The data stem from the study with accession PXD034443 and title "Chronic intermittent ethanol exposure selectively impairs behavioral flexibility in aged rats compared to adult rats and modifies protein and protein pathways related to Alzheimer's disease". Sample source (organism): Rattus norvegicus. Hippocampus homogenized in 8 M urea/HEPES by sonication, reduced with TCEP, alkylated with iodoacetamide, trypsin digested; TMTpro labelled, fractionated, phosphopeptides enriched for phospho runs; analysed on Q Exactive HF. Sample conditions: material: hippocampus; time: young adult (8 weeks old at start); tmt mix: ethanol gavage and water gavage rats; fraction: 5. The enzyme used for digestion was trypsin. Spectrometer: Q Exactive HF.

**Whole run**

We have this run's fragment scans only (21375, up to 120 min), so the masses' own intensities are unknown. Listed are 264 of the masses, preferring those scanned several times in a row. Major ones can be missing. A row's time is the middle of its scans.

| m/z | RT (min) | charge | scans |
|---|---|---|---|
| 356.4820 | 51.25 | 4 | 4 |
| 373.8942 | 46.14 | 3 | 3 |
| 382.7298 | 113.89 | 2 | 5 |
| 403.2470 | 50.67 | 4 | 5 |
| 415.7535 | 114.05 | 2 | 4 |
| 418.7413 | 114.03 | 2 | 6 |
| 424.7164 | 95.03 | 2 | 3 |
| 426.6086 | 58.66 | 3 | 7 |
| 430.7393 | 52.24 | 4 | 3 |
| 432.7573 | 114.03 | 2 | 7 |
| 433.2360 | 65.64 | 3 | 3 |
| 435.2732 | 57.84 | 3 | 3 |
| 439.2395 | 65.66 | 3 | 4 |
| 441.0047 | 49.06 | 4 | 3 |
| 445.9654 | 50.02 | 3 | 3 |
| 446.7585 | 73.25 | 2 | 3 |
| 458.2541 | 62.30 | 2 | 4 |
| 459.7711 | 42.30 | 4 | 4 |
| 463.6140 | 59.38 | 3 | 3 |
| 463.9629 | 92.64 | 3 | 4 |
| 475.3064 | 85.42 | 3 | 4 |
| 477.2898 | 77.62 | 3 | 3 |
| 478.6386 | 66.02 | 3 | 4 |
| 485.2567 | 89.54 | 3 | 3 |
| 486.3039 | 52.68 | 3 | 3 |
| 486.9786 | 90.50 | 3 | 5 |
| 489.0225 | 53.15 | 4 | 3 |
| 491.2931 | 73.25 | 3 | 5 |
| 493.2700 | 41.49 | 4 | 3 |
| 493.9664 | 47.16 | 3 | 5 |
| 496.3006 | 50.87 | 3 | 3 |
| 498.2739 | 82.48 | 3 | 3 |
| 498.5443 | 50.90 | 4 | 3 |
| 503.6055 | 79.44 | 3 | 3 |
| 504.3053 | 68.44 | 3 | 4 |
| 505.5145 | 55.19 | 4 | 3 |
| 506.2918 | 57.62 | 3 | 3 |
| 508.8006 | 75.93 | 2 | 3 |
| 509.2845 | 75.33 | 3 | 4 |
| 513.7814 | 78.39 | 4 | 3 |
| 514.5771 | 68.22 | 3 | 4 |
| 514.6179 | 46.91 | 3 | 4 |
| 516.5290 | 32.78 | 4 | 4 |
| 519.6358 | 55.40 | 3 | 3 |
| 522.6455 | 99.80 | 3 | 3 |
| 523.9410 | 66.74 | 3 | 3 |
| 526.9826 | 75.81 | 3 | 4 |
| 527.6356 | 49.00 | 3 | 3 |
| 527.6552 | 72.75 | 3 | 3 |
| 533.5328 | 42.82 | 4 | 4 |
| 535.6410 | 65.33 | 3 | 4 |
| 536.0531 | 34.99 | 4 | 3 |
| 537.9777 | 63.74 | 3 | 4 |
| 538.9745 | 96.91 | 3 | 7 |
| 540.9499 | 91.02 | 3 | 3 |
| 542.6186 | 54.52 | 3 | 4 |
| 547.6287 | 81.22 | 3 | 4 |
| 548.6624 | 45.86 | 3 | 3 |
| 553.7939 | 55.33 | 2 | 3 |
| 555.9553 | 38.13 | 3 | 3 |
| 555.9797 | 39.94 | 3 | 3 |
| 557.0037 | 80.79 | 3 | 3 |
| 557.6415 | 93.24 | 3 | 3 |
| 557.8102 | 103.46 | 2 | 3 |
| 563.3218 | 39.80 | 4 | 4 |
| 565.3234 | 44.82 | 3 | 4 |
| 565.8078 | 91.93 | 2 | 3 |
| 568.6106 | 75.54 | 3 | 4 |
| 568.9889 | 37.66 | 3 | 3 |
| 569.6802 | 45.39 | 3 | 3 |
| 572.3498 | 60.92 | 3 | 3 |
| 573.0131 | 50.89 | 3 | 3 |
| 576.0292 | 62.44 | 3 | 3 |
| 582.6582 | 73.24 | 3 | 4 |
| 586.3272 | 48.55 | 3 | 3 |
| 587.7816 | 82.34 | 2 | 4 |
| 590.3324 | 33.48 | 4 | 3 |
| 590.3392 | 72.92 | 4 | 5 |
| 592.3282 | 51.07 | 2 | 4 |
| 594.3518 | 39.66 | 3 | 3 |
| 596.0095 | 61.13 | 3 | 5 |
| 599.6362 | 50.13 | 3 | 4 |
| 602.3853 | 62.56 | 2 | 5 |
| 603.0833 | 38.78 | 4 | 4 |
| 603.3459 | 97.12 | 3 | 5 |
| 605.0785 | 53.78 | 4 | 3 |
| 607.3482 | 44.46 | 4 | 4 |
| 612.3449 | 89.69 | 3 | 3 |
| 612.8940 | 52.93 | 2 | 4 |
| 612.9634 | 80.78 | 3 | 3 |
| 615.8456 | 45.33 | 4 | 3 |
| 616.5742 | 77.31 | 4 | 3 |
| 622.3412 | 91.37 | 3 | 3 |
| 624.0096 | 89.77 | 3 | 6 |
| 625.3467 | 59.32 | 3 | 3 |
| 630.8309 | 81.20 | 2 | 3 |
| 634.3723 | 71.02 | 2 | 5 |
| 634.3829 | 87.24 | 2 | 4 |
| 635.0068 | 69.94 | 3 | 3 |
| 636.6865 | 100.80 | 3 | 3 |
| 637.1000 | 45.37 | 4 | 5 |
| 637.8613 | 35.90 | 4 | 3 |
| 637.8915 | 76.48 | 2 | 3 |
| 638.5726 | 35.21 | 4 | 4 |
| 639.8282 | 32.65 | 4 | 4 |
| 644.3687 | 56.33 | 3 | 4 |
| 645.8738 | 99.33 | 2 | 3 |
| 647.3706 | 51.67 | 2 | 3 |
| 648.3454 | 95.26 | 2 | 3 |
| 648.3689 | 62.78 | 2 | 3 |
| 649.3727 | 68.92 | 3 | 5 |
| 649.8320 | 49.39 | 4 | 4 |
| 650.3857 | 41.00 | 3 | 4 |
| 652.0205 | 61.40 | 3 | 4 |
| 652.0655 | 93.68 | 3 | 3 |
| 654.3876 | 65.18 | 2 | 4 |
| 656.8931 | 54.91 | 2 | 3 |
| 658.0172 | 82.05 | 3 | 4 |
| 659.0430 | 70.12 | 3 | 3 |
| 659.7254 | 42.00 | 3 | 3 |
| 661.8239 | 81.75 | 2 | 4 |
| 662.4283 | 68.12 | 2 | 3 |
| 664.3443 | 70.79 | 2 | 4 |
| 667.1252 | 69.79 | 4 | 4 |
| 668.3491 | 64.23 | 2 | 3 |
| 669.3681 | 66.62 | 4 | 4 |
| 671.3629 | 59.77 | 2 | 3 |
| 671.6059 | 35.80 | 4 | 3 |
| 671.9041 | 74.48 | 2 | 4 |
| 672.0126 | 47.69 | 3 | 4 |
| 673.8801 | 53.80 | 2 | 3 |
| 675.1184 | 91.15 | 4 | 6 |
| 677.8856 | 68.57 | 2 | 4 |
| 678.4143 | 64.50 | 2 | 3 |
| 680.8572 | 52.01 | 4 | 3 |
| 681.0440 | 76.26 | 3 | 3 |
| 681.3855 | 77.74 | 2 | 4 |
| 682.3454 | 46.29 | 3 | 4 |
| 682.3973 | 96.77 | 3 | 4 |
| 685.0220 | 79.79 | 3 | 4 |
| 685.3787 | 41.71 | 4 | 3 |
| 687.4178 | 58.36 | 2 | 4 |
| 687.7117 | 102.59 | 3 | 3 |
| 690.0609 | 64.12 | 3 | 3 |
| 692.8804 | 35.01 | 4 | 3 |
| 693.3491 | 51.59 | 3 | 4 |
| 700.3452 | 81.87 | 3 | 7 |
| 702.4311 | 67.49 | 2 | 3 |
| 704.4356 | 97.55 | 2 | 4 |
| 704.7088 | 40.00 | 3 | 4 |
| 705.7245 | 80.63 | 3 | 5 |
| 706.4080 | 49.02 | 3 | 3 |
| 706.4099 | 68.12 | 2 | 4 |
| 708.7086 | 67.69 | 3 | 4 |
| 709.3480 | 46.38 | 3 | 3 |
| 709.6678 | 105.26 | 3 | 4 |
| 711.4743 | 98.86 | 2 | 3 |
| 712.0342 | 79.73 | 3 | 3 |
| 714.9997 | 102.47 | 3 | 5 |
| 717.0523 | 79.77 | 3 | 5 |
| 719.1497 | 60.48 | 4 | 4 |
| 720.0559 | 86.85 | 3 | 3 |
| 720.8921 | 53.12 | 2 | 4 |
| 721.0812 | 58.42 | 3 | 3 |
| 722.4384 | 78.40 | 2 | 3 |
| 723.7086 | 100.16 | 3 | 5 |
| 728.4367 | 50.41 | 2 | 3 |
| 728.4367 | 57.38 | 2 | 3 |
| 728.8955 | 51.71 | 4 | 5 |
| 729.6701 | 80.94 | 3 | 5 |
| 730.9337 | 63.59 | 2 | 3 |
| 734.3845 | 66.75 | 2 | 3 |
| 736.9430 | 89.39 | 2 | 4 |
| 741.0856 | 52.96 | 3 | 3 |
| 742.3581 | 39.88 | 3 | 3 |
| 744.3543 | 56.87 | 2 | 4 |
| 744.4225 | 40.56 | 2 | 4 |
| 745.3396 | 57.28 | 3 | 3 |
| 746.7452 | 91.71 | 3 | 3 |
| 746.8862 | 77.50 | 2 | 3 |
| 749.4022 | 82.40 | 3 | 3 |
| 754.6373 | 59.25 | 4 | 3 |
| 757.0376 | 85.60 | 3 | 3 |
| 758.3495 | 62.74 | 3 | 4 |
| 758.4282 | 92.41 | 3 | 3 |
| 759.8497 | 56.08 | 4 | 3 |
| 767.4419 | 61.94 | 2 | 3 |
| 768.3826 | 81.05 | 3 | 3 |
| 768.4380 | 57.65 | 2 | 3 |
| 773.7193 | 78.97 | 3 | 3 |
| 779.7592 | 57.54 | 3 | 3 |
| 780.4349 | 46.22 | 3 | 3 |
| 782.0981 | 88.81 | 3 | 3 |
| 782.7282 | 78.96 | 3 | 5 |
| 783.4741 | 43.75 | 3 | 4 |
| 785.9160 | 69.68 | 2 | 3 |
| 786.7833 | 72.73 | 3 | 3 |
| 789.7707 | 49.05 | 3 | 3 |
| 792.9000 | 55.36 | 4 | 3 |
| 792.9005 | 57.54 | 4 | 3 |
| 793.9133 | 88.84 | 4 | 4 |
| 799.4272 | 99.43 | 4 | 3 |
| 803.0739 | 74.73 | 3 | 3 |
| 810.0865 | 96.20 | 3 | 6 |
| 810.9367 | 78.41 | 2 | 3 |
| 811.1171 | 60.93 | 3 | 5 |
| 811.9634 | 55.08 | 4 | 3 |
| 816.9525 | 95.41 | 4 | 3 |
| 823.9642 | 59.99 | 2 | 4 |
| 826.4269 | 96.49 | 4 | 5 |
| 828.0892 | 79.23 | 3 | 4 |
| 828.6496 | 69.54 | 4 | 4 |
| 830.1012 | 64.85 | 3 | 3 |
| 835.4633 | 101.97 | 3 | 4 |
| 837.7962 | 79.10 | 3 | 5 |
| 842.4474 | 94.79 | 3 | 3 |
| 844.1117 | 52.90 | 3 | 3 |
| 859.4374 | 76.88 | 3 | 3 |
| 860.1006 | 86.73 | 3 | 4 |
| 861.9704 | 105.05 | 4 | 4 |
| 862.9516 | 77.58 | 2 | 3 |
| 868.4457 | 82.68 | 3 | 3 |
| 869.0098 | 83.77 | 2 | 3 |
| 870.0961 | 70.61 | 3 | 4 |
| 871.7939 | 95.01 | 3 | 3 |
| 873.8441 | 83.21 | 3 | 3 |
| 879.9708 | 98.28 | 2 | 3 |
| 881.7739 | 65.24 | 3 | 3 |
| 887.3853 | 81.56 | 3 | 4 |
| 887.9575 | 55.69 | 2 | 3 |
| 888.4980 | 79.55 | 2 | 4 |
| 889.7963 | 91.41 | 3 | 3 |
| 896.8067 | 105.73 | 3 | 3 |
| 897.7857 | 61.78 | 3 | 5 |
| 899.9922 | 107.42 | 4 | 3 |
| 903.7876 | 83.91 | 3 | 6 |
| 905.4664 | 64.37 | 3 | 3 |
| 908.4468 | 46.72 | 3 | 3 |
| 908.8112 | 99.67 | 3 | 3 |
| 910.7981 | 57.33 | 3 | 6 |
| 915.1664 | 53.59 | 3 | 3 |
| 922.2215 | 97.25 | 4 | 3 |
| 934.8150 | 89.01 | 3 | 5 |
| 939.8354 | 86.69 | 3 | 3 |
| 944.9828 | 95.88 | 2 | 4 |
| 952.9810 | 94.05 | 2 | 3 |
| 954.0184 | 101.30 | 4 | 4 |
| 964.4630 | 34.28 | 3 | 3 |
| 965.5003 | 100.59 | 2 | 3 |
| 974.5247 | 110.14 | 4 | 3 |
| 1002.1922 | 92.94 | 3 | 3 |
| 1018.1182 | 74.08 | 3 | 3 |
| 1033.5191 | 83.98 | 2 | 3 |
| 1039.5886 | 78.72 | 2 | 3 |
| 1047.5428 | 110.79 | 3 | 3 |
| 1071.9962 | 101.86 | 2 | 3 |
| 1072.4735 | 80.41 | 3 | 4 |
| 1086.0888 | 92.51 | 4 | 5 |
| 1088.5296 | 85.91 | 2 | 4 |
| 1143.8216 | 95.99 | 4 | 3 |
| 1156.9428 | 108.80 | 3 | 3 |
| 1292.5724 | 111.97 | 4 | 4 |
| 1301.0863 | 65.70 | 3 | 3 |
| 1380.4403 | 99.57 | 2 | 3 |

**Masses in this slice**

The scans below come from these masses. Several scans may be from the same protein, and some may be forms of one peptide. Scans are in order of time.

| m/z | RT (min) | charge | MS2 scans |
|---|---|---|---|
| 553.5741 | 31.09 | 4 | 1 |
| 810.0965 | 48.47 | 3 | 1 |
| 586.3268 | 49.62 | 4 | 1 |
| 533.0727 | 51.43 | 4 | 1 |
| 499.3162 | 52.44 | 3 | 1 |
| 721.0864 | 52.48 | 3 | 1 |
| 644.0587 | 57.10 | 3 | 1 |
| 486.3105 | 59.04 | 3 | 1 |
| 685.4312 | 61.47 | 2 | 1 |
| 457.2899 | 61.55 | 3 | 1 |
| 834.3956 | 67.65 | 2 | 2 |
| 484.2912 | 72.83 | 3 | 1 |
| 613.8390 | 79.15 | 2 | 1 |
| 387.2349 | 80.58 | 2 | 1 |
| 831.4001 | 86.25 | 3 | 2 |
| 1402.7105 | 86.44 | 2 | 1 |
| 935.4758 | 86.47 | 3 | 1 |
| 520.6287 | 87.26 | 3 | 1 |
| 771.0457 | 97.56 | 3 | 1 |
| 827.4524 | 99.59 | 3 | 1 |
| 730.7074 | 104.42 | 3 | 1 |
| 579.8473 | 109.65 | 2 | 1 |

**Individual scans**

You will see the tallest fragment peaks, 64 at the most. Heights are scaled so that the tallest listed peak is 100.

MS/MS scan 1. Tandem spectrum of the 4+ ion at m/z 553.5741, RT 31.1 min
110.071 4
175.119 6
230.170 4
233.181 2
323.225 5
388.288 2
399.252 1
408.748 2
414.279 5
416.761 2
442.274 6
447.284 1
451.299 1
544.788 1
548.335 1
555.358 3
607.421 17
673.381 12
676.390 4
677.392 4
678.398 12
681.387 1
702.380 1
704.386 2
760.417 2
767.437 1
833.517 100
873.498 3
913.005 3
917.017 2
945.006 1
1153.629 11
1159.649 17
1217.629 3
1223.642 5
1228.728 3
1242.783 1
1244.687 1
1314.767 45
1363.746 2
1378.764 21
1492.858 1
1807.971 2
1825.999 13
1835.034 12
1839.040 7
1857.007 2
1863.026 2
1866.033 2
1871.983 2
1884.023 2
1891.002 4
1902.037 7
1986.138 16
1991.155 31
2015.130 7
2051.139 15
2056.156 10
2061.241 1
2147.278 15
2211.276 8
Sequences that fit:
1. (tmtpro)-HLM(ox)EK(tmtpro)DPEK(tmtpro)R (0.99)
Interpreted peaks:
110.071 4 immonium H
175.119 6 y1
230.170 4 n/a
233.181 2 n/a
323.225 5 n/a
388.288 2 n/a
399.252 1 n/a
408.748 2 y4-17(2+)
414.279 5 a1
416.761 2 n/a
442.274 6 b1
447.284 1 n/a
451.299 1 n/a
544.788 1 n/a
548.335 1 n/a
555.358 3 b2
607.421 17 y2
673.381 12 n/a
676.390 4 n/a
677.392 4 n/a
678.398 12 n/a
681.387 1 n/a
702.380 1 n/a
704.386 2 n/a
760.417 2 n/a
767.437 1 b4-64
833.517 100 y4
873.498 3 n/a
913.005 3 n/a
917.017 2 n/a
945.006 1 n/a
1153.629 11 n/a
1159.649 17 n/a
1217.629 3 n/a
1223.642 5 n/a
1228.728 3 n/a
1242.783 1 n/a
1244.687 1 n/a
1314.767 45 b6-64
1363.746 2 n/a
1378.764 21 b6
1492.858 1 y7-17
1807.971 2 n/a
1825.999 13 n/a
1835.034 12 n/a
1839.040 7 n/a
1857.007 2 n/a
1863.026 2 n/a
1866.033 2 n/a
1871.983 2 n/a
1884.023 2 n/a
1891.002 4 n/a
1902.037 7 n/a
1986.138 16 n/a
1991.155 31 n/a
2015.130 7 n/a
2051.139 15 n/a
2056.156 10 n/a
2061.241 1 n/a
2147.278 15 n/a
2211.276 8 prec

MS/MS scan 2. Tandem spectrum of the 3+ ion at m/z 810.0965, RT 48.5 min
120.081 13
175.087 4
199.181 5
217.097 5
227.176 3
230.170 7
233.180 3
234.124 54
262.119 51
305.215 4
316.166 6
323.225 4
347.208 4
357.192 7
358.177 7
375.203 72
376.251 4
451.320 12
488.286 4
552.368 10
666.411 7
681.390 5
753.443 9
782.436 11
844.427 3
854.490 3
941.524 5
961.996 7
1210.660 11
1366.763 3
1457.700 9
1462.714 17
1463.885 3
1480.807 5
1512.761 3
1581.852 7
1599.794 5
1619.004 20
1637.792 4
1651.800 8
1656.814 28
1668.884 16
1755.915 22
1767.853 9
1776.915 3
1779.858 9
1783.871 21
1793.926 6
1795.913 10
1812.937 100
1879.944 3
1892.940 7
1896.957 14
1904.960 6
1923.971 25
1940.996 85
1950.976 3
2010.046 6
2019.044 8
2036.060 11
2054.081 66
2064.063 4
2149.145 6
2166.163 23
Sequences that fit:
1. NFLLQGSSTNRPTASTSNTK(tmtpro) (0.99)
Interpreted peaks:
120.081 13 immonium F
175.087 4 n/a
199.181 5 int. LL-28
217.097 5 n/a
227.176 3 int. LL
230.170 7 n/a
233.180 3 n/a
234.124 54 a2
262.119 51 b2
305.215 4 intact tag
316.166 6 n/a
323.225 4 n/a
347.208 4 a3
357.192 7 b3-18
358.177 7 b3-17
375.203 72 b3
376.251 4 n/a
451.320 12 y1
488.286 4 b4
552.368 10 y2
666.411 7 y3
681.390 5 n/a
753.443 9 y4
782.436 11 n/a
844.427 3 n/a
854.490 3 y5
941.524 5 y6
961.996 7 y16-18(2+)
1210.660 11 y9
1366.763 3 y10
1457.700 9 n/a
1462.714 17 n/a
1463.885 3 n/a
1480.807 5 y11
1512.761 3 n/a
1581.852 7 y12
1599.794 5 n/a
1619.004 20 n/a
1637.792 4 n/a
1651.800 8 n/a
1656.814 28 n/a
1668.884 16 y13
1755.915 22 y14
1767.853 9 n/a
1776.915 3 n/a
1779.858 9 n/a
1783.871 21 n/a
1793.926 6 n/a
1795.913 10 y15-17
1812.937 100 y15
1879.944 3 n/a
1892.940 7 n/a
1896.957 14 n/a
1904.960 6 n/a
1923.971 25 y16-17
1940.996 85 y16
1950.976 3 n/a
2010.046 6 n/a
2019.044 8 n/a
2036.060 11 y17-18
2054.081 66 y17
2064.063 4 n/a
2149.145 6 y18-18
2166.163 23 n/a

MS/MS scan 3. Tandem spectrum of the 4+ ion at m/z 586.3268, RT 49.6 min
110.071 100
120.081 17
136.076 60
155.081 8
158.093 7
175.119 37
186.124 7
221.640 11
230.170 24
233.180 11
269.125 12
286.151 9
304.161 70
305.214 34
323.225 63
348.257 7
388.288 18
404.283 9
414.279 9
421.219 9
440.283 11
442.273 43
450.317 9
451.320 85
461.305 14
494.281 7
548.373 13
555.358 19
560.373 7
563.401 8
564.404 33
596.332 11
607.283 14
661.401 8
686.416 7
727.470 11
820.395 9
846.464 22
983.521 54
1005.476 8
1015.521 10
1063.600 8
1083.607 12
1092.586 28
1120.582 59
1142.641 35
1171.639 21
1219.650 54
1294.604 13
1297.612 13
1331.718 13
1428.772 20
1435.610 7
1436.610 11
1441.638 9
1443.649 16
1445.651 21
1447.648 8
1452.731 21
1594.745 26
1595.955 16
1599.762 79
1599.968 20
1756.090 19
Sequences that fit:
1. (tmtpro)-VGVNGDHHVPGNQYLK(tmtpro) (0.99)
Interpreted peaks:
110.071 100 immonium H
120.081 17 n/a
136.076 60 immonium Y
155.081 8 n/a
158.093 7 n/a
175.119 37 n/a
186.124 7 n/a
221.640 11 n/a
230.170 24 n/a
233.180 11 n/a
269.125 12 int. PGN
286.151 9 n/a
304.161 70 n/a
305.214 34 intact tag
323.225 63 n/a
348.257 7 n/a
388.288 18 n/a
404.283 9 b1
414.279 9 n/a
421.219 9 n/a
440.283 11 n/a
442.273 43 n/a
450.317 9 n/a
451.320 85 y1
461.305 14 b2
494.281 7 n/a
548.373 13 n/a
555.358 19 n/a
560.373 7 b3
563.401 8 n/a
564.404 33 y2
596.332 11 n/a
607.283 14 n/a
661.401 8 n/a
686.416 7 n/a
727.470 11 y3
820.395 9 n/a
846.464 22 b6
983.521 54 b7
1005.476 8 n/a
1015.521 10 n/a
1063.600 8 n/a
1083.607 12 n/a
1092.586 28 a8
1120.582 59 b8
1142.641 35 n/a
1171.639 21 prec(2+)
1219.650 54 b9
1294.604 13 n/a
1297.612 13 n/a
1331.718 13 n/a
1428.772 20 n/a
1435.610 7 n/a
1436.610 11 n/a
1441.638 9 n/a
1443.649 16 n/a
1445.651 21 n/a
1447.648 8 n/a
1452.731 21 n/a
1594.745 26 n/a
1595.955 16 n/a
1599.762 79 n/a
1599.968 20 n/a
1756.090 19 n/a

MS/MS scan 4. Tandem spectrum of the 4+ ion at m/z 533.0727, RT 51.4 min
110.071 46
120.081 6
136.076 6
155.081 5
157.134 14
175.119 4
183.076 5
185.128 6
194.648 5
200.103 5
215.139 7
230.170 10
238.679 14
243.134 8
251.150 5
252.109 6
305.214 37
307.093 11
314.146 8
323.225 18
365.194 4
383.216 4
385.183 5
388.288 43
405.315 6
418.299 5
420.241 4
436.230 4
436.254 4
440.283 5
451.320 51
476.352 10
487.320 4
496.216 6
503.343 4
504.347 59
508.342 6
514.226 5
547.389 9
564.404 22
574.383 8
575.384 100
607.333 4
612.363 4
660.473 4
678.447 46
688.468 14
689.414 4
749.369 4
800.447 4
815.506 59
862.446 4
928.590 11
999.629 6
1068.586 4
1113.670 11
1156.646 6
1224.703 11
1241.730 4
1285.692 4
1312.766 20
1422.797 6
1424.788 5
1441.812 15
Sequences that fit:
1. K(tmtpro)AALEAQNALHNIK(tmtpro) (0.50)
2. (tmtpro)-KAALEAQNALHNIK(tmtpro) (0.50)
Interpreted peaks for the first candidate:
110.071 46 immonium H
120.081 6 n/a
136.076 6 n/a
155.081 5 n/a
157.134 14 int. AL-28
175.119 4 n/a
183.076 5 n/a
185.128 6 int. AL
194.648 5 n/a
200.103 5 int. AQ
215.139 7 int. LE-28
230.170 10 n/a
238.679 14 n/a
243.134 8 int. LE
251.150 5 int. LH
252.109 6 int. HN
305.214 37 intact tag
307.093 11 n/a
314.146 8 int. AQN
323.225 18 n/a
365.194 4 int. LHN
383.216 4 n/a
385.183 5 int. AQNA
388.288 43 n/a
405.315 6 a1
418.299 5 n/a
420.241 4 n/a
436.230 4 int. NALH
436.254 4 n/a
440.283 5 n/a
451.320 51 y1
476.352 10 a2
487.320 4 b2-17
496.216 6 n/a
503.343 4 n/a
504.347 59 b2
508.342 6 n/a
514.226 5 n/a
547.389 9 a3
564.404 22 y2
574.383 8 n/a
575.384 100 b3
607.333 4 n/a
612.363 4 n/a
660.473 4 a4
678.447 46 y3
688.468 14 b4
689.414 4 n/a
749.369 4 n/a
800.447 4 n/a
815.506 59 y4
862.446 4 n/a
928.590 11 y5
999.629 6 y6
1068.586 4 n/a
1113.670 11 y7
1156.646 6 n/a
1224.703 11 y8-17
1241.730 4 y8
1285.692 4 n/a
1312.766 20 y9
1422.797 6 n/a
1424.788 5 y10-17
1441.812 15 y10

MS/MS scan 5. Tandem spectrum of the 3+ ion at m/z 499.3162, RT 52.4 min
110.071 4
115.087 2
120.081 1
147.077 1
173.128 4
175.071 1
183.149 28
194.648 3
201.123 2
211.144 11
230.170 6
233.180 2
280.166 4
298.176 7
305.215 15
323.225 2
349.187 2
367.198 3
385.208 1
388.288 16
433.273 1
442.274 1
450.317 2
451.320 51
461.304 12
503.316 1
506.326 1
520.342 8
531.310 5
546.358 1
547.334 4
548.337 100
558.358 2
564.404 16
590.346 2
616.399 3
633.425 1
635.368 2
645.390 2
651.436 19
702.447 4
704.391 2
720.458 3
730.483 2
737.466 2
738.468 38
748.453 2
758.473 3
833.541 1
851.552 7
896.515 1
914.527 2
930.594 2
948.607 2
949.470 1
Sequences that fit:
1. DK(tmtpro)PLSSIK(tmtpro) (0.99)
Interpreted peaks:
110.071 4 n/a
115.087 2 n/a
120.081 1 n/a
147.077 1 int. SS-28
173.128 4 int. LS-28
175.071 1 int. SS
183.149 28 int. PL-28
194.648 3 n/a
201.123 2 int. LS
211.144 11 int. PL
230.170 6 n/a
233.180 2 n/a
280.166 4 int. PLS-18
298.176 7 int. PLS
305.215 15 intact tag
323.225 2 n/a
349.187 2 n/a
367.198 3 n/a
385.208 1 int. PLSS
388.288 16 n/a
433.273 1 n/a
442.274 1 n/a
450.317 2 n/a
451.320 51 y1
461.304 12 n/a
503.316 1 n/a
506.326 1 n/a
520.342 8 a2
531.310 5 b2-17
546.358 1 n/a
547.334 4 n/a
548.337 100 b2
558.358 2 n/a
564.404 16 y2
590.346 2 n/a
616.399 3 n/a
633.425 1 y3-18
635.368 2 n/a
645.390 2 b3
651.436 19 y3
702.447 4 n/a
704.391 2 n/a
720.458 3 y4-18
730.483 2 a4
737.466 2 n/a
738.468 38 y4
748.453 2 n/a
758.473 3 b4
833.541 1 y5-18
851.552 7 y5
896.515 1 n/a
914.527 2 b6-18
930.594 2 y6-18
948.607 2 y6
949.470 1 n/a

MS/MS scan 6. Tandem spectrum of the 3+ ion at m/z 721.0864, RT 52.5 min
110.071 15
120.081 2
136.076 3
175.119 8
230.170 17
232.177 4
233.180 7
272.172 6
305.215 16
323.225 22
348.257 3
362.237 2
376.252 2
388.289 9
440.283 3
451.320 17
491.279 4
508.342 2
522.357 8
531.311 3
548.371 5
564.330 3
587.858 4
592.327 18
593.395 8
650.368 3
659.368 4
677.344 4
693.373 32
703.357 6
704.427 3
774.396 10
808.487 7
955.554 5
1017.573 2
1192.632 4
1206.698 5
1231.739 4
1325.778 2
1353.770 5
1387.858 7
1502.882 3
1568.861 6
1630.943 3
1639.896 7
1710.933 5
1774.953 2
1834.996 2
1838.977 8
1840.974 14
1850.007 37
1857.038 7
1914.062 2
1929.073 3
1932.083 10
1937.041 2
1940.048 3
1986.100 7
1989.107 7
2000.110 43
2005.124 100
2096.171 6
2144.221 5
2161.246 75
Sequences that fit:
1. (tmtpro)-PEQDK(tmtpro)FSQAAK(tmtpro) (0.99)
Interpreted peaks:
110.071 15 n/a
120.081 2 immonium F
136.076 3 n/a
175.119 8 n/a
230.170 17 n/a
232.177 4 n/a
233.180 7 n/a
272.172 6 n/a
305.215 16 intact tag
323.225 22 n/a
348.257 3 n/a
362.237 2 n/a
376.252 2 n/a
388.289 9 n/a
440.283 3 n/a
451.320 17 y1
491.279 4 n/a
508.342 2 n/a
522.357 8 y2
531.311 3 b2
548.371 5 n/a
564.330 3 n/a
587.858 4 n/a
592.327 18 n/a
593.395 8 y3
650.368 3 n/a
659.368 4 b3
677.344 4 n/a
693.373 32 n/a
703.357 6 n/a
704.427 3 y4-17
774.396 10 b4
808.487 7 y5
955.554 5 y6
1017.573 2 n/a
1192.632 4 n/a
1206.698 5 b5
1231.739 4 n/a
1325.778 2 a6
1353.770 5 b6
1387.858 7 y7
1502.882 3 y8
1568.861 6 b8
1630.943 3 y9
1639.896 7 b9
1710.933 5 b10
1774.953 2 n/a
1834.996 2 n/a
1838.977 8 n/a
1840.974 14 n/a
1850.007 37 n/a
1857.038 7 n/a
1914.062 2 n/a
1929.073 3 n/a
1932.083 10 n/a
1937.041 2 n/a
1940.048 3 n/a
1986.100 7 n/a
1989.107 7 n/a
2000.110 43 n/a
2005.124 100 n/a
2096.171 6 n/a
2144.221 5 n/a
2161.246 75 prec

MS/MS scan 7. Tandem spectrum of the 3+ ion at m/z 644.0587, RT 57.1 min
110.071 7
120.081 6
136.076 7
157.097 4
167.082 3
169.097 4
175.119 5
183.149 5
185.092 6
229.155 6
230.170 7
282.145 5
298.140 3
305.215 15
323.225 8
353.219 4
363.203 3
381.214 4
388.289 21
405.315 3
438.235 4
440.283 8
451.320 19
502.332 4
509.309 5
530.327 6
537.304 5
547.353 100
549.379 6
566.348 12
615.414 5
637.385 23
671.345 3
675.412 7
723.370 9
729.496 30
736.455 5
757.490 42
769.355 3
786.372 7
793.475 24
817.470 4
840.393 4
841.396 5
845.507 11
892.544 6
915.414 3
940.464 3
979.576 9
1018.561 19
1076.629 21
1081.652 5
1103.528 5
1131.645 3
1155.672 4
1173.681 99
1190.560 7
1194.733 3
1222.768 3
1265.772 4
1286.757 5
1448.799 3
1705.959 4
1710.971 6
Sequences that fit:
1. K(tmtpro)NPLPPSVGVADK(tmtpro) (0.65)
2. (tmtpro)-KNPLPPSVGVADK(tmtpro) (0.30)
Interpreted peaks for the first candidate:
110.071 7 n/a
120.081 6 n/a
136.076 7 n/a
157.097 4 int. VG
167.082 3 int. PS-18
169.097 4 n/a
175.119 5 n/a
183.149 5 n/a
185.092 6 int. PS
229.155 6 n/a
230.170 7 n/a
282.145 5 int. PPS
298.140 3 n/a
305.215 15 intact tag
323.225 8 n/a
353.219 4 n/a
363.203 3 n/a
381.214 4 int. PPSV
388.289 21 n/a
405.315 3 a1
438.235 4 int. PPSVG
440.283 8 n/a
451.320 19 y1
502.332 4 n/a
509.309 5 n/a
530.327 6 b2-17
537.304 5 int. PPSVGV
547.353 100 b2
549.379 6 n/a
566.348 12 y2
615.414 5 n/a
637.385 23 y3
671.345 3 n/a
675.412 7 n/a
723.370 9 n/a
729.496 30 a4
736.455 5 y4
757.490 42 b4
769.355 3 n/a
786.372 7 n/a
793.475 24 y5
817.470 4 n/a
840.393 4 n/a
841.396 5 n/a
845.507 11 n/a
892.544 6 y6
915.414 3 n/a
940.464 3 n/a
979.576 9 y7
1018.561 19 n/a
1076.629 21 y8
1081.652 5 n/a
1103.528 5 n/a
1131.645 3 n/a
1155.672 4 y9-18
1173.681 99 y9
1190.560 7 n/a
1194.733 3 n/a
1222.768 3 n/a
1265.772 4 n/a
1286.757 5 y10
1448.799 3 n/a
1705.959 4 n/a
1710.971 6 n/a

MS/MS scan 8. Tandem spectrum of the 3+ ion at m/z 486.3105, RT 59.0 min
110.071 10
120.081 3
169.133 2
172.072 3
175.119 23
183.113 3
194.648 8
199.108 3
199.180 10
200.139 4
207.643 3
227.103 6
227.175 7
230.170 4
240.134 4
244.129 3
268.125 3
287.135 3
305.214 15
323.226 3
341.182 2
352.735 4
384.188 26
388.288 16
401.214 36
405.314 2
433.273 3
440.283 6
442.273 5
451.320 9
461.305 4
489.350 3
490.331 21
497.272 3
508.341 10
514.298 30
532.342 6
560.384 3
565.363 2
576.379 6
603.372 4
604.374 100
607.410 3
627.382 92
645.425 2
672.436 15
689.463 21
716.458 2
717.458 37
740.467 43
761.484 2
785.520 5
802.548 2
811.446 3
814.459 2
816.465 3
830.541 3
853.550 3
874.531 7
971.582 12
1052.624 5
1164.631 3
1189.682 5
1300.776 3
Sequences that fit:
1. K(tmtpro)GNIILIPER (0.98)
Interpreted peaks:
110.071 10 n/a
120.081 3 n/a
169.133 2 n/a
172.072 3 int. GN
175.119 23 y1
183.113 3 n/a
194.648 8 n/a
199.108 3 int. PE-28
199.180 10 int. II-28
200.139 4 n/a
207.643 3 n/a
227.103 6 int. PE
227.175 7 int. II
230.170 4 n/a
240.134 4 n/a
244.129 3 n/a
268.125 3 n/a
287.135 3 y2-17
305.214 15 intact tag
323.226 3 n/a
341.182 2 n/a
352.735 4 n/a
384.188 26 y3-17
388.288 16 n/a
401.214 36 y3
405.314 2 a1
433.273 3 n/a
440.283 6 n/a
442.273 5 n/a
451.320 9 n/a
461.305 4 n/a
489.350 3 n/a
490.331 21 b2
497.272 3 y4-17
508.341 10 n/a
514.298 30 y4
532.342 6 n/a
560.384 3 n/a
565.363 2 n/a
576.379 6 a3
603.372 4 n/a
604.374 100 b3
607.410 3 n/a
627.382 92 y5
645.425 2 n/a
672.436 15 n/a
689.463 21 a4
716.458 2 n/a
717.458 37 b4
740.467 43 y6
761.484 2 n/a
785.520 5 n/a
802.548 2 a5
811.446 3 n/a
814.459 2 n/a
816.465 3 n/a
830.541 3 b5
853.550 3 y7
874.531 7 n/a
971.582 12 n/a
1052.624 5 n/a
1164.631 3 n/a
1189.682 5 n/a
1300.776 3 n/a

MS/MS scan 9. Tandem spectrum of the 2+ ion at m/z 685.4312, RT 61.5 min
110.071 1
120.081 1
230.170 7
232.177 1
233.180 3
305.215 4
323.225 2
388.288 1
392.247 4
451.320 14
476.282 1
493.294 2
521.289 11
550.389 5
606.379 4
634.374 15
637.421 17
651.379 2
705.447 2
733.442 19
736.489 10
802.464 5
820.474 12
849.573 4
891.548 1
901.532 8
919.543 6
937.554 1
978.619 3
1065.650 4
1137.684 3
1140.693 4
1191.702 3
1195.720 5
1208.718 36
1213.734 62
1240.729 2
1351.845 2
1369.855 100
Sequences that fit:
1. (tmtpro)-SEIVSVK(tmtpro) (0.99)
Interpreted peaks:
110.071 1 n/a
120.081 1 n/a
230.170 7 n/a
232.177 1 n/a
233.180 3 n/a
305.215 4 intact tag
323.225 2 n/a
388.288 1 n/a
392.247 4 b1
451.320 14 y1
476.282 1 n/a
493.294 2 a2
521.289 11 b2
550.389 5 y2
606.379 4 a3
634.374 15 b3
637.421 17 y3
651.379 2 n/a
705.447 2 a4
733.442 19 b4
736.489 10 y4
802.464 5 b5-18
820.474 12 b5
849.573 4 y5
891.548 1 a6
901.532 8 b6-18
919.543 6 b6
937.554 1 n/a
978.619 3 y6
1065.650 4 n/a
1137.684 3 n/a
1140.693 4 n/a
1191.702 3 n/a
1195.720 5 n/a
1208.718 36 n/a
1213.734 62 n/a
1240.729 2 n/a
1351.845 2 n/a
1369.855 100 prec

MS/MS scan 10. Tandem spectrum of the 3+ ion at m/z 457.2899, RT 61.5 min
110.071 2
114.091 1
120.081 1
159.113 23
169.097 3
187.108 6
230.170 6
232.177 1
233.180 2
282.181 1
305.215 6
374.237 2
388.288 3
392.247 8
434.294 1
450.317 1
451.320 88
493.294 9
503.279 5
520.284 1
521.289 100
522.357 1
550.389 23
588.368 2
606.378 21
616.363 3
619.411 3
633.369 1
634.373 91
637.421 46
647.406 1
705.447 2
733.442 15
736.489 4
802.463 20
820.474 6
The same neutral mass as scan 9, in a different charge state and at about the same time. Shared peaks include that scan's b2, b3, b4, b5, y1, y2, y3 and y4.
Sequences that fit:
1. (tmtpro)-SEIVSVK(tmtpro) (0.99)
Interpreted peaks:
110.071 2 n/a
114.091 1 n/a
120.081 1 n/a
159.113 23 int. VS-28
169.097 3 int. VS-18
187.108 6 int. VS
230.170 6 n/a
232.177 1 n/a
233.180 2 n/a
282.181 1 n/a
305.215 6 intact tag
374.237 2 n/a
388.288 3 n/a
392.247 8 b1
434.294 1 y1-17
450.317 1 n/a
451.320 88 y1
493.294 9 a2
503.279 5 b2-18
520.284 1 n/a
521.289 100 b2
522.357 1 n/a
550.389 23 y2
588.368 2 n/a
606.378 21 a3
616.363 3 b3-18
619.411 3 y3-18
633.369 1 n/a
634.373 91 b3
637.421 46 y3
647.406 1 n/a
705.447 2 a4
733.442 15 b4
736.489 4 y4
802.463 20 b5-18
820.474 6 b5

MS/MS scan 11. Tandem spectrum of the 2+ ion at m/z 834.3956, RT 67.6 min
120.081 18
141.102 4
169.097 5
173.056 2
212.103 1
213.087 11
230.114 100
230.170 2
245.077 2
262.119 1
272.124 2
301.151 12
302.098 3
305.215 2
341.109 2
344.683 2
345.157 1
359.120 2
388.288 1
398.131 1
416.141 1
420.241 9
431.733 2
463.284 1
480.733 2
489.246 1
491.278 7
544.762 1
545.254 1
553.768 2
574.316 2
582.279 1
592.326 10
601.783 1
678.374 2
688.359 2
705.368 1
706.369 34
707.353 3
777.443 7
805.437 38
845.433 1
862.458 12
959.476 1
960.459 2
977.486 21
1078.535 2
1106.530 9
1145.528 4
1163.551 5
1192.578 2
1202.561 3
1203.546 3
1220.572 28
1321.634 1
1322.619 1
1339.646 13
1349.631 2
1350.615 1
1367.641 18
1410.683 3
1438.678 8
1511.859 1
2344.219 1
Sequences that fit: no confident match

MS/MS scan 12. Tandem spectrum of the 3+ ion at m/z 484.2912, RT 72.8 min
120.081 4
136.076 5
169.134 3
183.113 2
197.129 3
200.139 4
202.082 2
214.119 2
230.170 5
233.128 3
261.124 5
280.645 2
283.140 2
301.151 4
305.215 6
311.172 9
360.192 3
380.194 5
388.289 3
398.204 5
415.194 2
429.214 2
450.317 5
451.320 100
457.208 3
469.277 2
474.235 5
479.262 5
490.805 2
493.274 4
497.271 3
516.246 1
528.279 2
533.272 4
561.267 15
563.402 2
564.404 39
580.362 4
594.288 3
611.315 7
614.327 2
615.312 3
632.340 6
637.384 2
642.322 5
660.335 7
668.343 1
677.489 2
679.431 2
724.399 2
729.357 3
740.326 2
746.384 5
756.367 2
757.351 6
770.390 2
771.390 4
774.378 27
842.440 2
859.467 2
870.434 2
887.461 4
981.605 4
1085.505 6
Sequences that fit:
1. YPVNSVNILK(tmtpro) (0.98)
Interpreted peaks:
120.081 4 n/a
136.076 5 immonium Y
169.134 3 int. PV-28
183.113 2 n/a
197.129 3 int. PV
200.139 4 n/a
202.082 2 int. NS
214.119 2 int. VN
230.170 5 n/a
233.128 3 a2
261.124 5 b2
280.645 2 n/a
283.140 2 int. VNS-18
301.151 4 int. VNS
305.215 6 intact tag
311.172 9 int. PVN
360.192 3 b3
380.194 5 n/a
388.289 3 n/a
398.204 5 int. PVNS
415.194 2 int. NSVN
429.214 2 n/a
450.317 5 n/a
451.320 100 y1
457.208 3 b4-17
469.277 2 n/a
474.235 5 b4
479.262 5 n/a
490.805 2 n/a
493.274 4 n/a
497.271 3 int. PVNSV
516.246 1 n/a
528.279 2 n/a
533.272 4 a5
561.267 15 b5
563.402 2 n/a
564.404 39 y2
580.362 4 n/a
594.288 3 n/a
611.315 7 int. PVNSVN
614.327 2 n/a
615.312 3 n/a
632.340 6 a6
637.384 2 n/a
642.322 5 b6-18
660.335 7 b6
668.343 1 n/a
677.489 2 y3
679.431 2 n/a
724.399 2 n/a
729.357 3 n/a
740.326 2 n/a
746.384 5 a7
756.367 2 b7-18
757.351 6 b7-17
770.390 2 n/a
771.390 4 n/a
774.378 27 b7
842.440 2 n/a
859.467 2 a8
870.434 2 b8-17
887.461 4 b8
981.605 4 n/a
1085.505 6 n/a

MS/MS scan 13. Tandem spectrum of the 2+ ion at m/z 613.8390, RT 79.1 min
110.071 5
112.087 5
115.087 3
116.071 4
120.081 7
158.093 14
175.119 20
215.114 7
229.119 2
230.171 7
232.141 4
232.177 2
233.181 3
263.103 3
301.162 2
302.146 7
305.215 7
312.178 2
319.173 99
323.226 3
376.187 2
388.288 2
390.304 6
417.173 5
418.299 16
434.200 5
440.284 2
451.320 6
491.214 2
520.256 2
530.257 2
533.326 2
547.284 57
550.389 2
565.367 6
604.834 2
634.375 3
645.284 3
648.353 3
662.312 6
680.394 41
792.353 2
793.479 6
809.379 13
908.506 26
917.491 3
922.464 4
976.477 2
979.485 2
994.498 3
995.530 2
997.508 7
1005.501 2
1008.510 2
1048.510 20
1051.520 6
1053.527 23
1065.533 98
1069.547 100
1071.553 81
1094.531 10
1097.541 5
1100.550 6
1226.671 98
Sequences that fit:
1. (tmtpro)-LFDIDSGR (0.99)
Interpreted peaks:
110.071 5 n/a
112.087 5 immonium R-17
115.087 3 n/a
116.071 4 n/a
120.081 7 immonium F
158.093 14 y1-17
175.119 20 y1
215.114 7 y2-17
229.119 2 n/a
230.171 7 n/a
232.141 4 y2
232.177 2 n/a
233.181 3 n/a
263.103 3 n/a
301.162 2 y3-18
302.146 7 y3-17
305.215 7 intact tag
312.178 2 n/a
319.173 99 y3
323.226 3 n/a
376.187 2 int. FDI
388.288 2 n/a
390.304 6 a1
417.173 5 y4-17
418.299 16 b1
434.200 5 y4
440.284 2 n/a
451.320 6 n/a
491.214 2 int. FDID
520.256 2 n/a
530.257 2 y5-17
533.326 2 n/a
547.284 57 y5
550.389 2 n/a
565.367 6 b2
604.834 2 prec-18(2+)
634.375 3 n/a
645.284 3 y6-17
648.353 3 n/a
662.312 6 y6
680.394 41 b3
792.353 2 y7-17
793.479 6 b4
809.379 13 y7
908.506 26 b5
917.491 3 n/a
922.464 4 n/a
976.477 2 n/a
979.485 2 n/a
994.498 3 n/a
995.530 2 b6
997.508 7 n/a
1005.501 2 n/a
1008.510 2 n/a
1048.510 20 n/a
1051.520 6 n/a
1053.527 23 n/a
1065.533 98 n/a
1069.547 100 n/a
1071.553 81 n/a
1094.531 10 n/a
1097.541 5 n/a
1100.550 6 n/a
1226.671 98 prec

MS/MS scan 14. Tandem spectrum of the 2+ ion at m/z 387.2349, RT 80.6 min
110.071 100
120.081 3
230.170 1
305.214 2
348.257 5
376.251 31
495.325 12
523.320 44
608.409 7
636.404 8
Sequences that fit: not identified

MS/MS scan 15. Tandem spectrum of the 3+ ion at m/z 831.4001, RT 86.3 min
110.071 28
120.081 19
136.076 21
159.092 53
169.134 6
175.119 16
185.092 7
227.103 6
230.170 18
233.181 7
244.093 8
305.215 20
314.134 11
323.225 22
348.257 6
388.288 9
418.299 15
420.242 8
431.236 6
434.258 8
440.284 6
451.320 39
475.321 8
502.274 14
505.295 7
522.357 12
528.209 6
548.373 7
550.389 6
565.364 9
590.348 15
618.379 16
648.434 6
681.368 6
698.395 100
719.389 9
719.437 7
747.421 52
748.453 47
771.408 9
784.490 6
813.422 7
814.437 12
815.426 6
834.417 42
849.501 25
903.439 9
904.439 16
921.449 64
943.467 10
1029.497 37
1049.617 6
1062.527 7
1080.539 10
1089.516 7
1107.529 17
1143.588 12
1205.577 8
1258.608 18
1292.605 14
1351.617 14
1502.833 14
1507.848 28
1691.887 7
Sequences that fit:
1. (tmtpro)-LGDEDSWQDLSEDPVAQQR (0.99)
Interpreted peaks:
110.071 28 n/a
120.081 19 n/a
136.076 21 n/a
159.092 53 immonium W
169.134 6 n/a
175.119 16 y1
185.092 7 n/a
227.103 6 n/a
230.170 18 n/a
233.181 7 n/a
244.093 8 n/a
305.215 20 intact tag
314.134 11 n/a
323.225 22 n/a
348.257 6 n/a
388.288 9 n/a
418.299 15 b1
420.242 8 n/a
431.236 6 y3
434.258 8 n/a
440.284 6 n/a
451.320 39 n/a
475.321 8 b2
502.274 14 y4
505.295 7 n/a
522.357 12 n/a
528.209 6 n/a
548.373 7 n/a
550.389 6 n/a
565.364 9 n/a
590.348 15 b3
618.379 16 n/a
648.434 6 n/a
681.368 6 y6-17
698.395 100 y6
719.389 9 b4
719.437 7 n/a
747.421 52 n/a
748.453 47 n/a
771.408 9 n/a
784.490 6 n/a
813.422 7 y7
814.437 12 n/a
815.426 6 n/a
834.417 42 b5
849.501 25 n/a
903.439 9 b6-18
904.439 16 n/a
921.449 64 b6
943.467 10 n/a
1029.497 37 y9
1049.617 6 n/a
1062.527 7 n/a
1080.539 10 n/a
1089.516 7 b7-18
1107.529 17 b7
1143.588 12 n/a
1205.577 8 n/a
1258.608 18 n/a
1292.605 14 n/a
1351.617 14 n/a
1502.833 14 n/a
1507.848 28 n/a
1691.887 7 n/a

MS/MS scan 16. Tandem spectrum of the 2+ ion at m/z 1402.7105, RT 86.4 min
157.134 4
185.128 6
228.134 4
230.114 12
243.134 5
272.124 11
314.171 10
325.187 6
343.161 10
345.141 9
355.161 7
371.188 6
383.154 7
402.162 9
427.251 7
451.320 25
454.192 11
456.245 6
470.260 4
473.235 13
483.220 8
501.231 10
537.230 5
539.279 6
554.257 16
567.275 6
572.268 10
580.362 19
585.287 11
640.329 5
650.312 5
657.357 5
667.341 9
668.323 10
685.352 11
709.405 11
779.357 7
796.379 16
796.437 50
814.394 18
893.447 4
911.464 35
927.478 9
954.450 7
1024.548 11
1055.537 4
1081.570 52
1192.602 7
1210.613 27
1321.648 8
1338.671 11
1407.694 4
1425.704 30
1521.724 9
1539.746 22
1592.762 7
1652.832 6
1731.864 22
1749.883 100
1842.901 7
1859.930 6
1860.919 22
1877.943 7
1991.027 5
Sequences that fit:
1. TQDGVALEIQPLNSQEGLDSEEK(tmtpro) (0.99)
Interpreted peaks:
157.134 4 int. AL-28
185.128 6 int. AL
228.134 4 int. LN
230.114 12 b2
243.134 5 int. LE
272.124 11 int. DGV
314.171 10 int. ALE
325.187 6 int. PLN
343.161 10 int. DGVA
345.141 9 b3
355.161 7 n/a
371.188 6 n/a
383.154 7 n/a
402.162 9 b4
427.251 7 n/a
451.320 25 y1
454.192 11 n/a
456.245 6 n/a
470.260 4 n/a
473.235 13 a5
483.220 8 b5-18
501.231 10 b5
537.230 5 n/a
539.279 6 n/a
554.257 16 b6-18
567.275 6 n/a
572.268 10 b6
580.362 19 y2
585.287 11 n/a
640.329 5 n/a
650.312 5 n/a
657.357 5 a7
667.341 9 b7-18
668.323 10 b7-17
685.352 11 b7
709.405 11 y3
779.357 7 n/a
796.379 16 b8-18
796.437 50 y4
814.394 18 b8
893.447 4 y5-18
911.464 35 y5
927.478 9 b9
954.450 7 n/a
1024.548 11 y6
1055.537 4 b10
1081.570 52 y7
1192.602 7 y8-18
1210.613 27 y8
1321.648 8 y9-17
1338.671 11 y9
1407.694 4 y10-18
1425.704 30 y10
1521.724 9 y11-18
1539.746 22 y11
1592.762 7 n/a
1652.832 6 y12
1731.864 22 y13-18
1749.883 100 y13
1842.901 7 n/a
1859.930 6 y14-18
1860.919 22 y14-17
1877.943 7 y14
1991.027 5 y15

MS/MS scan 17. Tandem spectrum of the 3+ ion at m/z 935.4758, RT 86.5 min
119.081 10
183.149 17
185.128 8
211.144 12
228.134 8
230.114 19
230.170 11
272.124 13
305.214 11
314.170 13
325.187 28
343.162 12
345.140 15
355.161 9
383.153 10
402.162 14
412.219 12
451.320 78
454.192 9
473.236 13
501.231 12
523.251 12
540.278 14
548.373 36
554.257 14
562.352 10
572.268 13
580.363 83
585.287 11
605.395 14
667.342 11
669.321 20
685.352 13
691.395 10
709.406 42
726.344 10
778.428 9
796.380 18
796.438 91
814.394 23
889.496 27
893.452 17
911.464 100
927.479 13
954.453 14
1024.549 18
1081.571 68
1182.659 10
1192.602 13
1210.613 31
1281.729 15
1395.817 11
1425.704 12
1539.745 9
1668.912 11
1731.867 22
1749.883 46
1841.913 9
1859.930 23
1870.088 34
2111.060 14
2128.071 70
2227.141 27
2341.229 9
The same neutral mass as scan 16, in a different charge state and at about the same time. The peaks in common include that scan's y4, y5, y6, y7, y8, y10, y11 and y13.
Sequences that fit:
1. TQDGVALEIQPLNSQEGLDSEEK(tmtpro) (0.99)
Interpreted peaks:
119.081 10 n/a
183.149 17 int. PL-28
185.128 8 int. AL
211.144 12 int. PL
228.134 8 int. LN
230.114 19 b2
230.170 11 n/a
272.124 13 int. DGV
305.214 11 intact tag
314.170 13 int. ALE
325.187 28 int. PLN
343.162 12 int. DGVA
345.140 15 b3
355.161 9 n/a
383.153 10 n/a
402.162 14 b4
412.219 12 int. PLNS
451.320 78 y1
454.192 9 n/a
473.236 13 a5
501.231 12 b5
523.251 12 n/a
540.278 14 int. PLNSQ
548.373 36 n/a
554.257 14 b6-18
562.352 10 y2-18
572.268 13 b6
580.363 83 y2
585.287 11 n/a
605.395 14 n/a
667.342 11 b7-18
669.321 20 int. PLNSQE
685.352 13 b7
691.395 10 y3-18
709.406 42 y3
726.344 10 n/a
778.428 9 y4-18
796.380 18 b8-18
796.438 91 y4
814.394 23 b8
889.496 27 n/a
893.452 17 y5-18
911.464 100 y5
927.479 13 b9
954.453 14 n/a
1024.549 18 y6
1081.571 68 y7
1182.659 10 n/a
1192.602 13 y8-18
1210.613 31 y8
1281.729 15 n/a
1395.817 11 n/a
1425.704 12 y10
1539.745 9 y11
1668.912 11 n/a
1731.867 22 y13-18
1749.883 46 y13
1841.913 9 n/a
1859.930 23 y14-18
1870.088 34 n/a
2111.060 14 n/a
2128.071 70 n/a
2227.141 27 n/a
2341.229 9 n/a

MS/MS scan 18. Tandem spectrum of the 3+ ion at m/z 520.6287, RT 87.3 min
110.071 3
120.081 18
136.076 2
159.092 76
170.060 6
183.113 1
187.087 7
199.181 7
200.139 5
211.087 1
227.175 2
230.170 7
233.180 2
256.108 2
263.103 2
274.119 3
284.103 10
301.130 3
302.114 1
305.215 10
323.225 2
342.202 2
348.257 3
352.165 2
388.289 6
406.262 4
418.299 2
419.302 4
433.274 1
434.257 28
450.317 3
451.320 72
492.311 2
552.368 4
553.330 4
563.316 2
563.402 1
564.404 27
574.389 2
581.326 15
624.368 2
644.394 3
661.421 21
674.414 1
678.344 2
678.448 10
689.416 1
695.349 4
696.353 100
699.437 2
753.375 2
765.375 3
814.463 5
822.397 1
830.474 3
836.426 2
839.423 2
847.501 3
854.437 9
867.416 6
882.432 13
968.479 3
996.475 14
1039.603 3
Sequences that fit:
1. (tmtpro)-EFDWNLK(tmtpro) (0.99)
Interpreted peaks:
110.071 3 n/a
120.081 18 immonium F
136.076 2 n/a
159.092 76 immonium W
170.060 6 n/a
183.113 1 n/a
187.087 7 n/a
199.181 7 n/a
200.139 5 n/a
211.087 1 n/a
227.175 2 n/a
230.170 7 n/a
233.180 2 n/a
256.108 2 n/a
263.103 2 int. FD
274.119 3 int. DW-28
284.103 10 n/a
301.130 3 int. WN
302.114 1 int. DW
305.215 10 intact tag
323.225 2 n/a
342.202 2 n/a
348.257 3 n/a
352.165 2 n/a
388.289 6 n/a
406.262 4 a1
418.299 2 n/a
419.302 4 n/a
433.274 1 n/a
434.257 28 b1
450.317 3 n/a
451.320 72 y1
492.311 2 n/a
552.368 4 n/a
553.330 4 a2
563.316 2 b2-18
563.402 1 n/a
564.404 27 y2
574.389 2 n/a
581.326 15 b2
624.368 2 n/a
644.394 3 n/a
661.421 21 y3-17
674.414 1 n/a
678.344 2 b3-18
678.448 10 y3
689.416 1 n/a
695.349 4 n/a
696.353 100 b3
699.437 2 n/a
753.375 2 n/a
765.375 3 n/a
814.463 5 n/a
822.397 1 n/a
830.474 3 n/a
836.426 2 n/a
839.423 2 n/a
847.501 3 y4-17
854.437 9 a4
867.416 6 n/a
882.432 13 b4
968.479 3 a5
996.475 14 b5
1039.603 3 n/a

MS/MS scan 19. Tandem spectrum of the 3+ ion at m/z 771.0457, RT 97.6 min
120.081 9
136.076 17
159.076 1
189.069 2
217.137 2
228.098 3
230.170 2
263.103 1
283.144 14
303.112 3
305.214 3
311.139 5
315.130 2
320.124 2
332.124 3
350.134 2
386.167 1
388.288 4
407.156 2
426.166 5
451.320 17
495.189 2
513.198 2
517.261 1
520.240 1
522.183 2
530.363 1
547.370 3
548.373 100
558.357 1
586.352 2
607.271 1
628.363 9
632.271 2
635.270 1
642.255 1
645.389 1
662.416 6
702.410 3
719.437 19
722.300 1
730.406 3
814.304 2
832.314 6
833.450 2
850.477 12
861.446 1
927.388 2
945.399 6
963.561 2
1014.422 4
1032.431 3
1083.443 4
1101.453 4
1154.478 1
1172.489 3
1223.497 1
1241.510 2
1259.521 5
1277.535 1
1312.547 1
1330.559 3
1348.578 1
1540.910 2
Sequences that fit:
1. YFDSFGDLSSASAIMGNPK(tmtpro) (0.99)
Interpreted peaks:
120.081 9 immonium F
136.076 17 immonium Y
159.076 1 int. SA
189.069 2 int. MG
217.137 2 n/a
228.098 3 n/a
230.170 2 n/a
263.103 1 int. FD
283.144 14 a2
303.112 3 int. MGN
305.214 3 intact tag
311.139 5 b2
315.130 2 n/a
320.124 2 int. FGD
332.124 3 int. FDS-18
350.134 2 int. FDS
386.167 1 n/a
388.288 4 n/a
407.156 2 int. DSFG
426.166 5 b3
451.320 17 y1
495.189 2 b4-18
513.198 2 b4
517.261 1 n/a
520.240 1 n/a
522.183 2 n/a
530.363 1 y2-18
547.370 3 n/a
548.373 100 y2
558.357 1 n/a
586.352 2 n/a
607.271 1 n/a
628.363 9 n/a
632.271 2 n/a
635.270 1 n/a
642.255 1 b5-18
645.389 1 y3-17
662.416 6 y3
702.410 3 y4-17
719.437 19 y4
722.300 1 n/a
730.406 3 n/a
814.304 2 b7-18
832.314 6 b7
833.450 2 y5-17
850.477 12 y5
861.446 1 n/a
927.388 2 b8-18
945.399 6 b8
963.561 2 y6
1014.422 4 b9-18
1032.431 3 b9
1083.443 4 n/a
1101.453 4 b10-18
1154.478 1 n/a
1172.489 3 b11-18
1223.497 1 n/a
1241.510 2 n/a
1259.521 5 b12-18
1277.535 1 b12
1312.547 1 n/a
1330.559 3 b13-18
1348.578 1 b13
1540.910 2 n/a

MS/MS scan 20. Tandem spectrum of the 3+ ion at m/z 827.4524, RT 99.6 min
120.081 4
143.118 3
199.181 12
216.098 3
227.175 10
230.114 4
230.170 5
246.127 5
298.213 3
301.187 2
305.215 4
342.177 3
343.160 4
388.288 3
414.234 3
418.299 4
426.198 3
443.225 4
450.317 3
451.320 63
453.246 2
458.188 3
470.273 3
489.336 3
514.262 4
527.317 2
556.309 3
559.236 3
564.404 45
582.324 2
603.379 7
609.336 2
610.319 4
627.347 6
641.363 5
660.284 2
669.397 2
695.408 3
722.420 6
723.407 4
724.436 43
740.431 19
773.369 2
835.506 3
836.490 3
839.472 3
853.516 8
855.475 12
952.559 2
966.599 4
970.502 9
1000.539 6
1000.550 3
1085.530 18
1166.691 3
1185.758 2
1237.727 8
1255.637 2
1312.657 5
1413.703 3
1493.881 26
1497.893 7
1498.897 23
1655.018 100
Sequences that fit:
1. ILATGANVILTTGGIDDMC(cam)LK(tmtpro) (0.99)
Interpreted peaks:
120.081 4 n/a
143.118 3 n/a
199.181 12 a2
216.098 3 int. TGG
227.175 10 b2
230.114 4 int. ATG
230.170 5 n/a
246.127 5 n/a
298.213 3 b3
301.187 2 n/a
305.215 4 intact tag
342.177 3 int. GANV
343.160 4 int. GGID
388.288 3 n/a
414.234 3 n/a
418.299 4 n/a
426.198 3 n/a
443.225 4 n/a
450.317 3 n/a
451.320 63 y1
453.246 2 n/a
458.188 3 n/a
470.273 3 n/a
489.336 3 n/a
514.262 4 n/a
527.317 2 b6
556.309 3 n/a
559.236 3 n/a
564.404 45 y2
582.324 2 n/a
603.379 7 n/a
609.336 2 n/a
610.319 4 n/a
627.347 6 n/a
641.363 5 b7
660.284 2 n/a
669.397 2 n/a
695.408 3 n/a
722.420 6 b8-18
723.407 4 b8-17
724.436 43 y3
740.431 19 b8
773.369 2 n/a
835.506 3 b9-18
836.490 3 b9-17
839.472 3 n/a
853.516 8 b9
855.475 12 y4
952.559 2 n/a
966.599 4 b10
970.502 9 y5
1000.539 6 n/a
1000.550 3 n/a
1085.530 18 y6
1166.691 3 n/a
1185.758 2 n/a
1237.727 8 n/a
1255.637 2 y8
1312.657 5 y9
1413.703 3 y10
1493.881 26 n/a
1497.893 7 n/a
1498.897 23 n/a
1655.018 100 n/a

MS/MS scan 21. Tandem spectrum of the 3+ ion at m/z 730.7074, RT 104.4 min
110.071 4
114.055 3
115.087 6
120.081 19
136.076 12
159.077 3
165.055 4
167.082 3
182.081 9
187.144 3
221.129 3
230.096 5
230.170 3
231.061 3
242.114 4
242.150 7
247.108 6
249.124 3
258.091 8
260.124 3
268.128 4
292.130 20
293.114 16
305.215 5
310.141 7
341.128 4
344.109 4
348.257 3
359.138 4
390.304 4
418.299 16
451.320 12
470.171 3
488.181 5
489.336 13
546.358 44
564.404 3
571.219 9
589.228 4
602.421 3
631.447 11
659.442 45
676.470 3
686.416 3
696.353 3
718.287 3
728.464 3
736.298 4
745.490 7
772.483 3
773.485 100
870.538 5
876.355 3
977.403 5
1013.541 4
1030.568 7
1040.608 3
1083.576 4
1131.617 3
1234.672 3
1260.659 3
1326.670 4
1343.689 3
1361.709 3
Sequences that fit:
1. (tmtpro)-LAGINPC(cam)TETFTGTLQY (0.99)
Interpreted peaks:
110.071 4 n/a
114.055 3 n/a
115.087 6 n/a
120.081 19 immonium F
136.076 12 immonium Y
159.077 3 int. TG
165.055 4 n/a
167.082 3 n/a
182.081 9 y1
187.144 3 n/a
221.129 3 int. TF-28
230.096 5 int. PC(cam)-28
230.170 3 n/a
231.061 3 n/a
242.114 4 int. TGT-18
242.150 7 int. LQ
247.108 6 n/a
249.124 3 int. TF
258.091 8 int. PC(cam)
260.124 3 int. TGT
268.128 4 n/a
292.130 20 y2-18
293.114 16 y2-17
305.215 5 intact tag
310.141 7 y2
341.128 4 int. PC(cam)T-18
344.109 4 n/a
348.257 3 n/a
359.138 4 int. PC(cam)T
390.304 4 a1
418.299 16 b1
451.320 12 n/a
470.171 3 n/a
488.181 5 int. PC(cam)TE
489.336 13 b2
546.358 44 b3
564.404 3 n/a
571.219 9 n/a
589.228 4 int. PC(cam)TET
602.421 3 n/a
631.447 11 a4
659.442 45 b4
676.470 3 n/a
686.416 3 n/a
696.353 3 n/a
718.287 3 n/a
728.464 3 n/a
736.298 4 int. PC(cam)TETF
745.490 7 a5
772.483 3 n/a
773.485 100 b5
870.538 5 b6
876.355 3 n/a
977.403 5 n/a
1013.541 4 b7-17
1030.568 7 b7
1040.608 3 n/a
1083.576 4 n/a
1131.617 3 b8
1234.672 3 n/a
1260.659 3 b9
1326.670 4 n/a
1343.689 3 b10-18
1361.709 3 b10

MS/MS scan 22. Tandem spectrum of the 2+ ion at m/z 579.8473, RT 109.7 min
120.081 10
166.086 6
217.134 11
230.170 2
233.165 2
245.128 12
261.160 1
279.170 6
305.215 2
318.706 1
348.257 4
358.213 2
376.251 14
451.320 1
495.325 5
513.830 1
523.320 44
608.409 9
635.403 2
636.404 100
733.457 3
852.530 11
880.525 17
Sequences that fit:
1. (tmtpro)-AFLPFLF (0.99)
Interpreted peaks:
120.081 10 immonium F
166.086 6 y1
217.134 11 int. PF-28
230.170 2 n/a
233.165 2 n/a
245.128 12 int. PF
261.160 1 y2-18
279.170 6 y2
305.215 2 intact tag
318.706 1 n/a
348.257 4 a1
358.213 2 int. FLP
376.251 14 b1
451.320 1 n/a
495.325 5 a2
513.830 1 n/a
523.320 44 b2
608.409 9 a3
635.403 2 n/a
636.404 100 b3
733.457 3 b4
852.530 11 a5
880.525 17 b5

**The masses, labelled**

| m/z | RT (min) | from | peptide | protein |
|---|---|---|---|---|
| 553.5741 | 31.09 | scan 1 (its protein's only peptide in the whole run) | (tmtpro)-HLM(ox)EK(tmtpro)DPEK(tmtpro)R | Camk1 (rests on one peptide) |
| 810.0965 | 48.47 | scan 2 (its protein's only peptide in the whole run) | NFLLQGSSTNRPTASTSNTK(tmtpro) | Myrip (rests on one peptide) |
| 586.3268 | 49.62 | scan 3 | (tmtpro)-VGVNGDHHVPGNQYLK(tmtpro) | Plppr4 |
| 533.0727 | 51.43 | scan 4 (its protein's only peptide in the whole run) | K(tmtpro)AALEAQNALHNIK(tmtpro) (site uncertain) | Celf2 (rests on one peptide) |
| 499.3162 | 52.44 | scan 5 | DK(tmtpro)PLSSIK(tmtpro) | Brsk1 |
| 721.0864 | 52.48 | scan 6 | (tmtpro)-PEQDK(tmtpro)FSQAAK(tmtpro) | Dctn2 |
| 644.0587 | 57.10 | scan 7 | K(tmtpro)NPLPPSVGVADK(tmtpro) (site uncertain) | Serbp1 |
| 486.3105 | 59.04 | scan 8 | K(tmtpro)GNIILIPER | Plppr4 |
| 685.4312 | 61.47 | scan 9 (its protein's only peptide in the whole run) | (tmtpro)-SEIVSVK(tmtpro) | Tbc1d24 (rests on one peptide) |
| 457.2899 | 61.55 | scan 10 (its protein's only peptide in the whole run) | (tmtpro)-SEIVSVK(tmtpro) | Tbc1d24 (rests on one peptide) |
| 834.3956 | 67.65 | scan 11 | unassigned | - |
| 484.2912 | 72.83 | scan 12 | YPVNSVNILK(tmtpro) | Tcp1 |
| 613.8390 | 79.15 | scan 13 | (tmtpro)-LFDIDSGR | Atp2b4 (or a close relative) |
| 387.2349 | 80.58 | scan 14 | unassigned | - |
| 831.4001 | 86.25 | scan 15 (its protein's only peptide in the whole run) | (tmtpro)-LGDEDSWQDLSEDPVAQQR | Mblac1 (rests on one peptide) |
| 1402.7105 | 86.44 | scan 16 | TQDGVALEIQPLNSQEGLDSEEK(tmtpro) | Atp2b4 (or a close relative) |
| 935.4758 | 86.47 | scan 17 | TQDGVALEIQPLNSQEGLDSEEK(tmtpro) | Atp2b4 (or a close relative) |
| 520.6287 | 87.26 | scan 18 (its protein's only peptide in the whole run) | (tmtpro)-EFDWNLK(tmtpro) | Ythdf1 (rests on one peptide) |
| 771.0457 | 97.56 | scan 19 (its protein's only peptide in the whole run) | YFDSFGDLSSASAIMGNPK(tmtpro) | Hbb (or a close relative) (rests on one peptide) |
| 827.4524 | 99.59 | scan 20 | ILATGANVILTTGGIDDMC(cam)LK(tmtpro) | Tcp1 |
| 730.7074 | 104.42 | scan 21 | (tmtpro)-LAGINPC(cam)TETFTGTLQY | Map3k5 |
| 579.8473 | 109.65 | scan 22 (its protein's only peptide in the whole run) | (tmtpro)-AFLPFLF | Srd5a3 (rests on one peptide) |

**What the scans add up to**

- Scans 3 and 8: 2 peptides of Phospholipid phosphatase-related protein type 4 (Plppr4, Q7TMB7). These scans cover residues 490-505 and 734-743 of its 766 residues.
- Scans 12 and 20: 2 peptides of T-complex protein 1 subunit alpha (Tcp1, P28480). These scans cover residues 190-199 and 278-298 of its 556 residues.
- Scans 13, 16 and 17: 2 peptides of Isoform XA of Plasma membrane calcium-transporting ATPase 4 (Atp2b4, Q64542-2). These scans cover residues 315-337 and 941-948 of its 1169 residues. Each could also come from a close relative.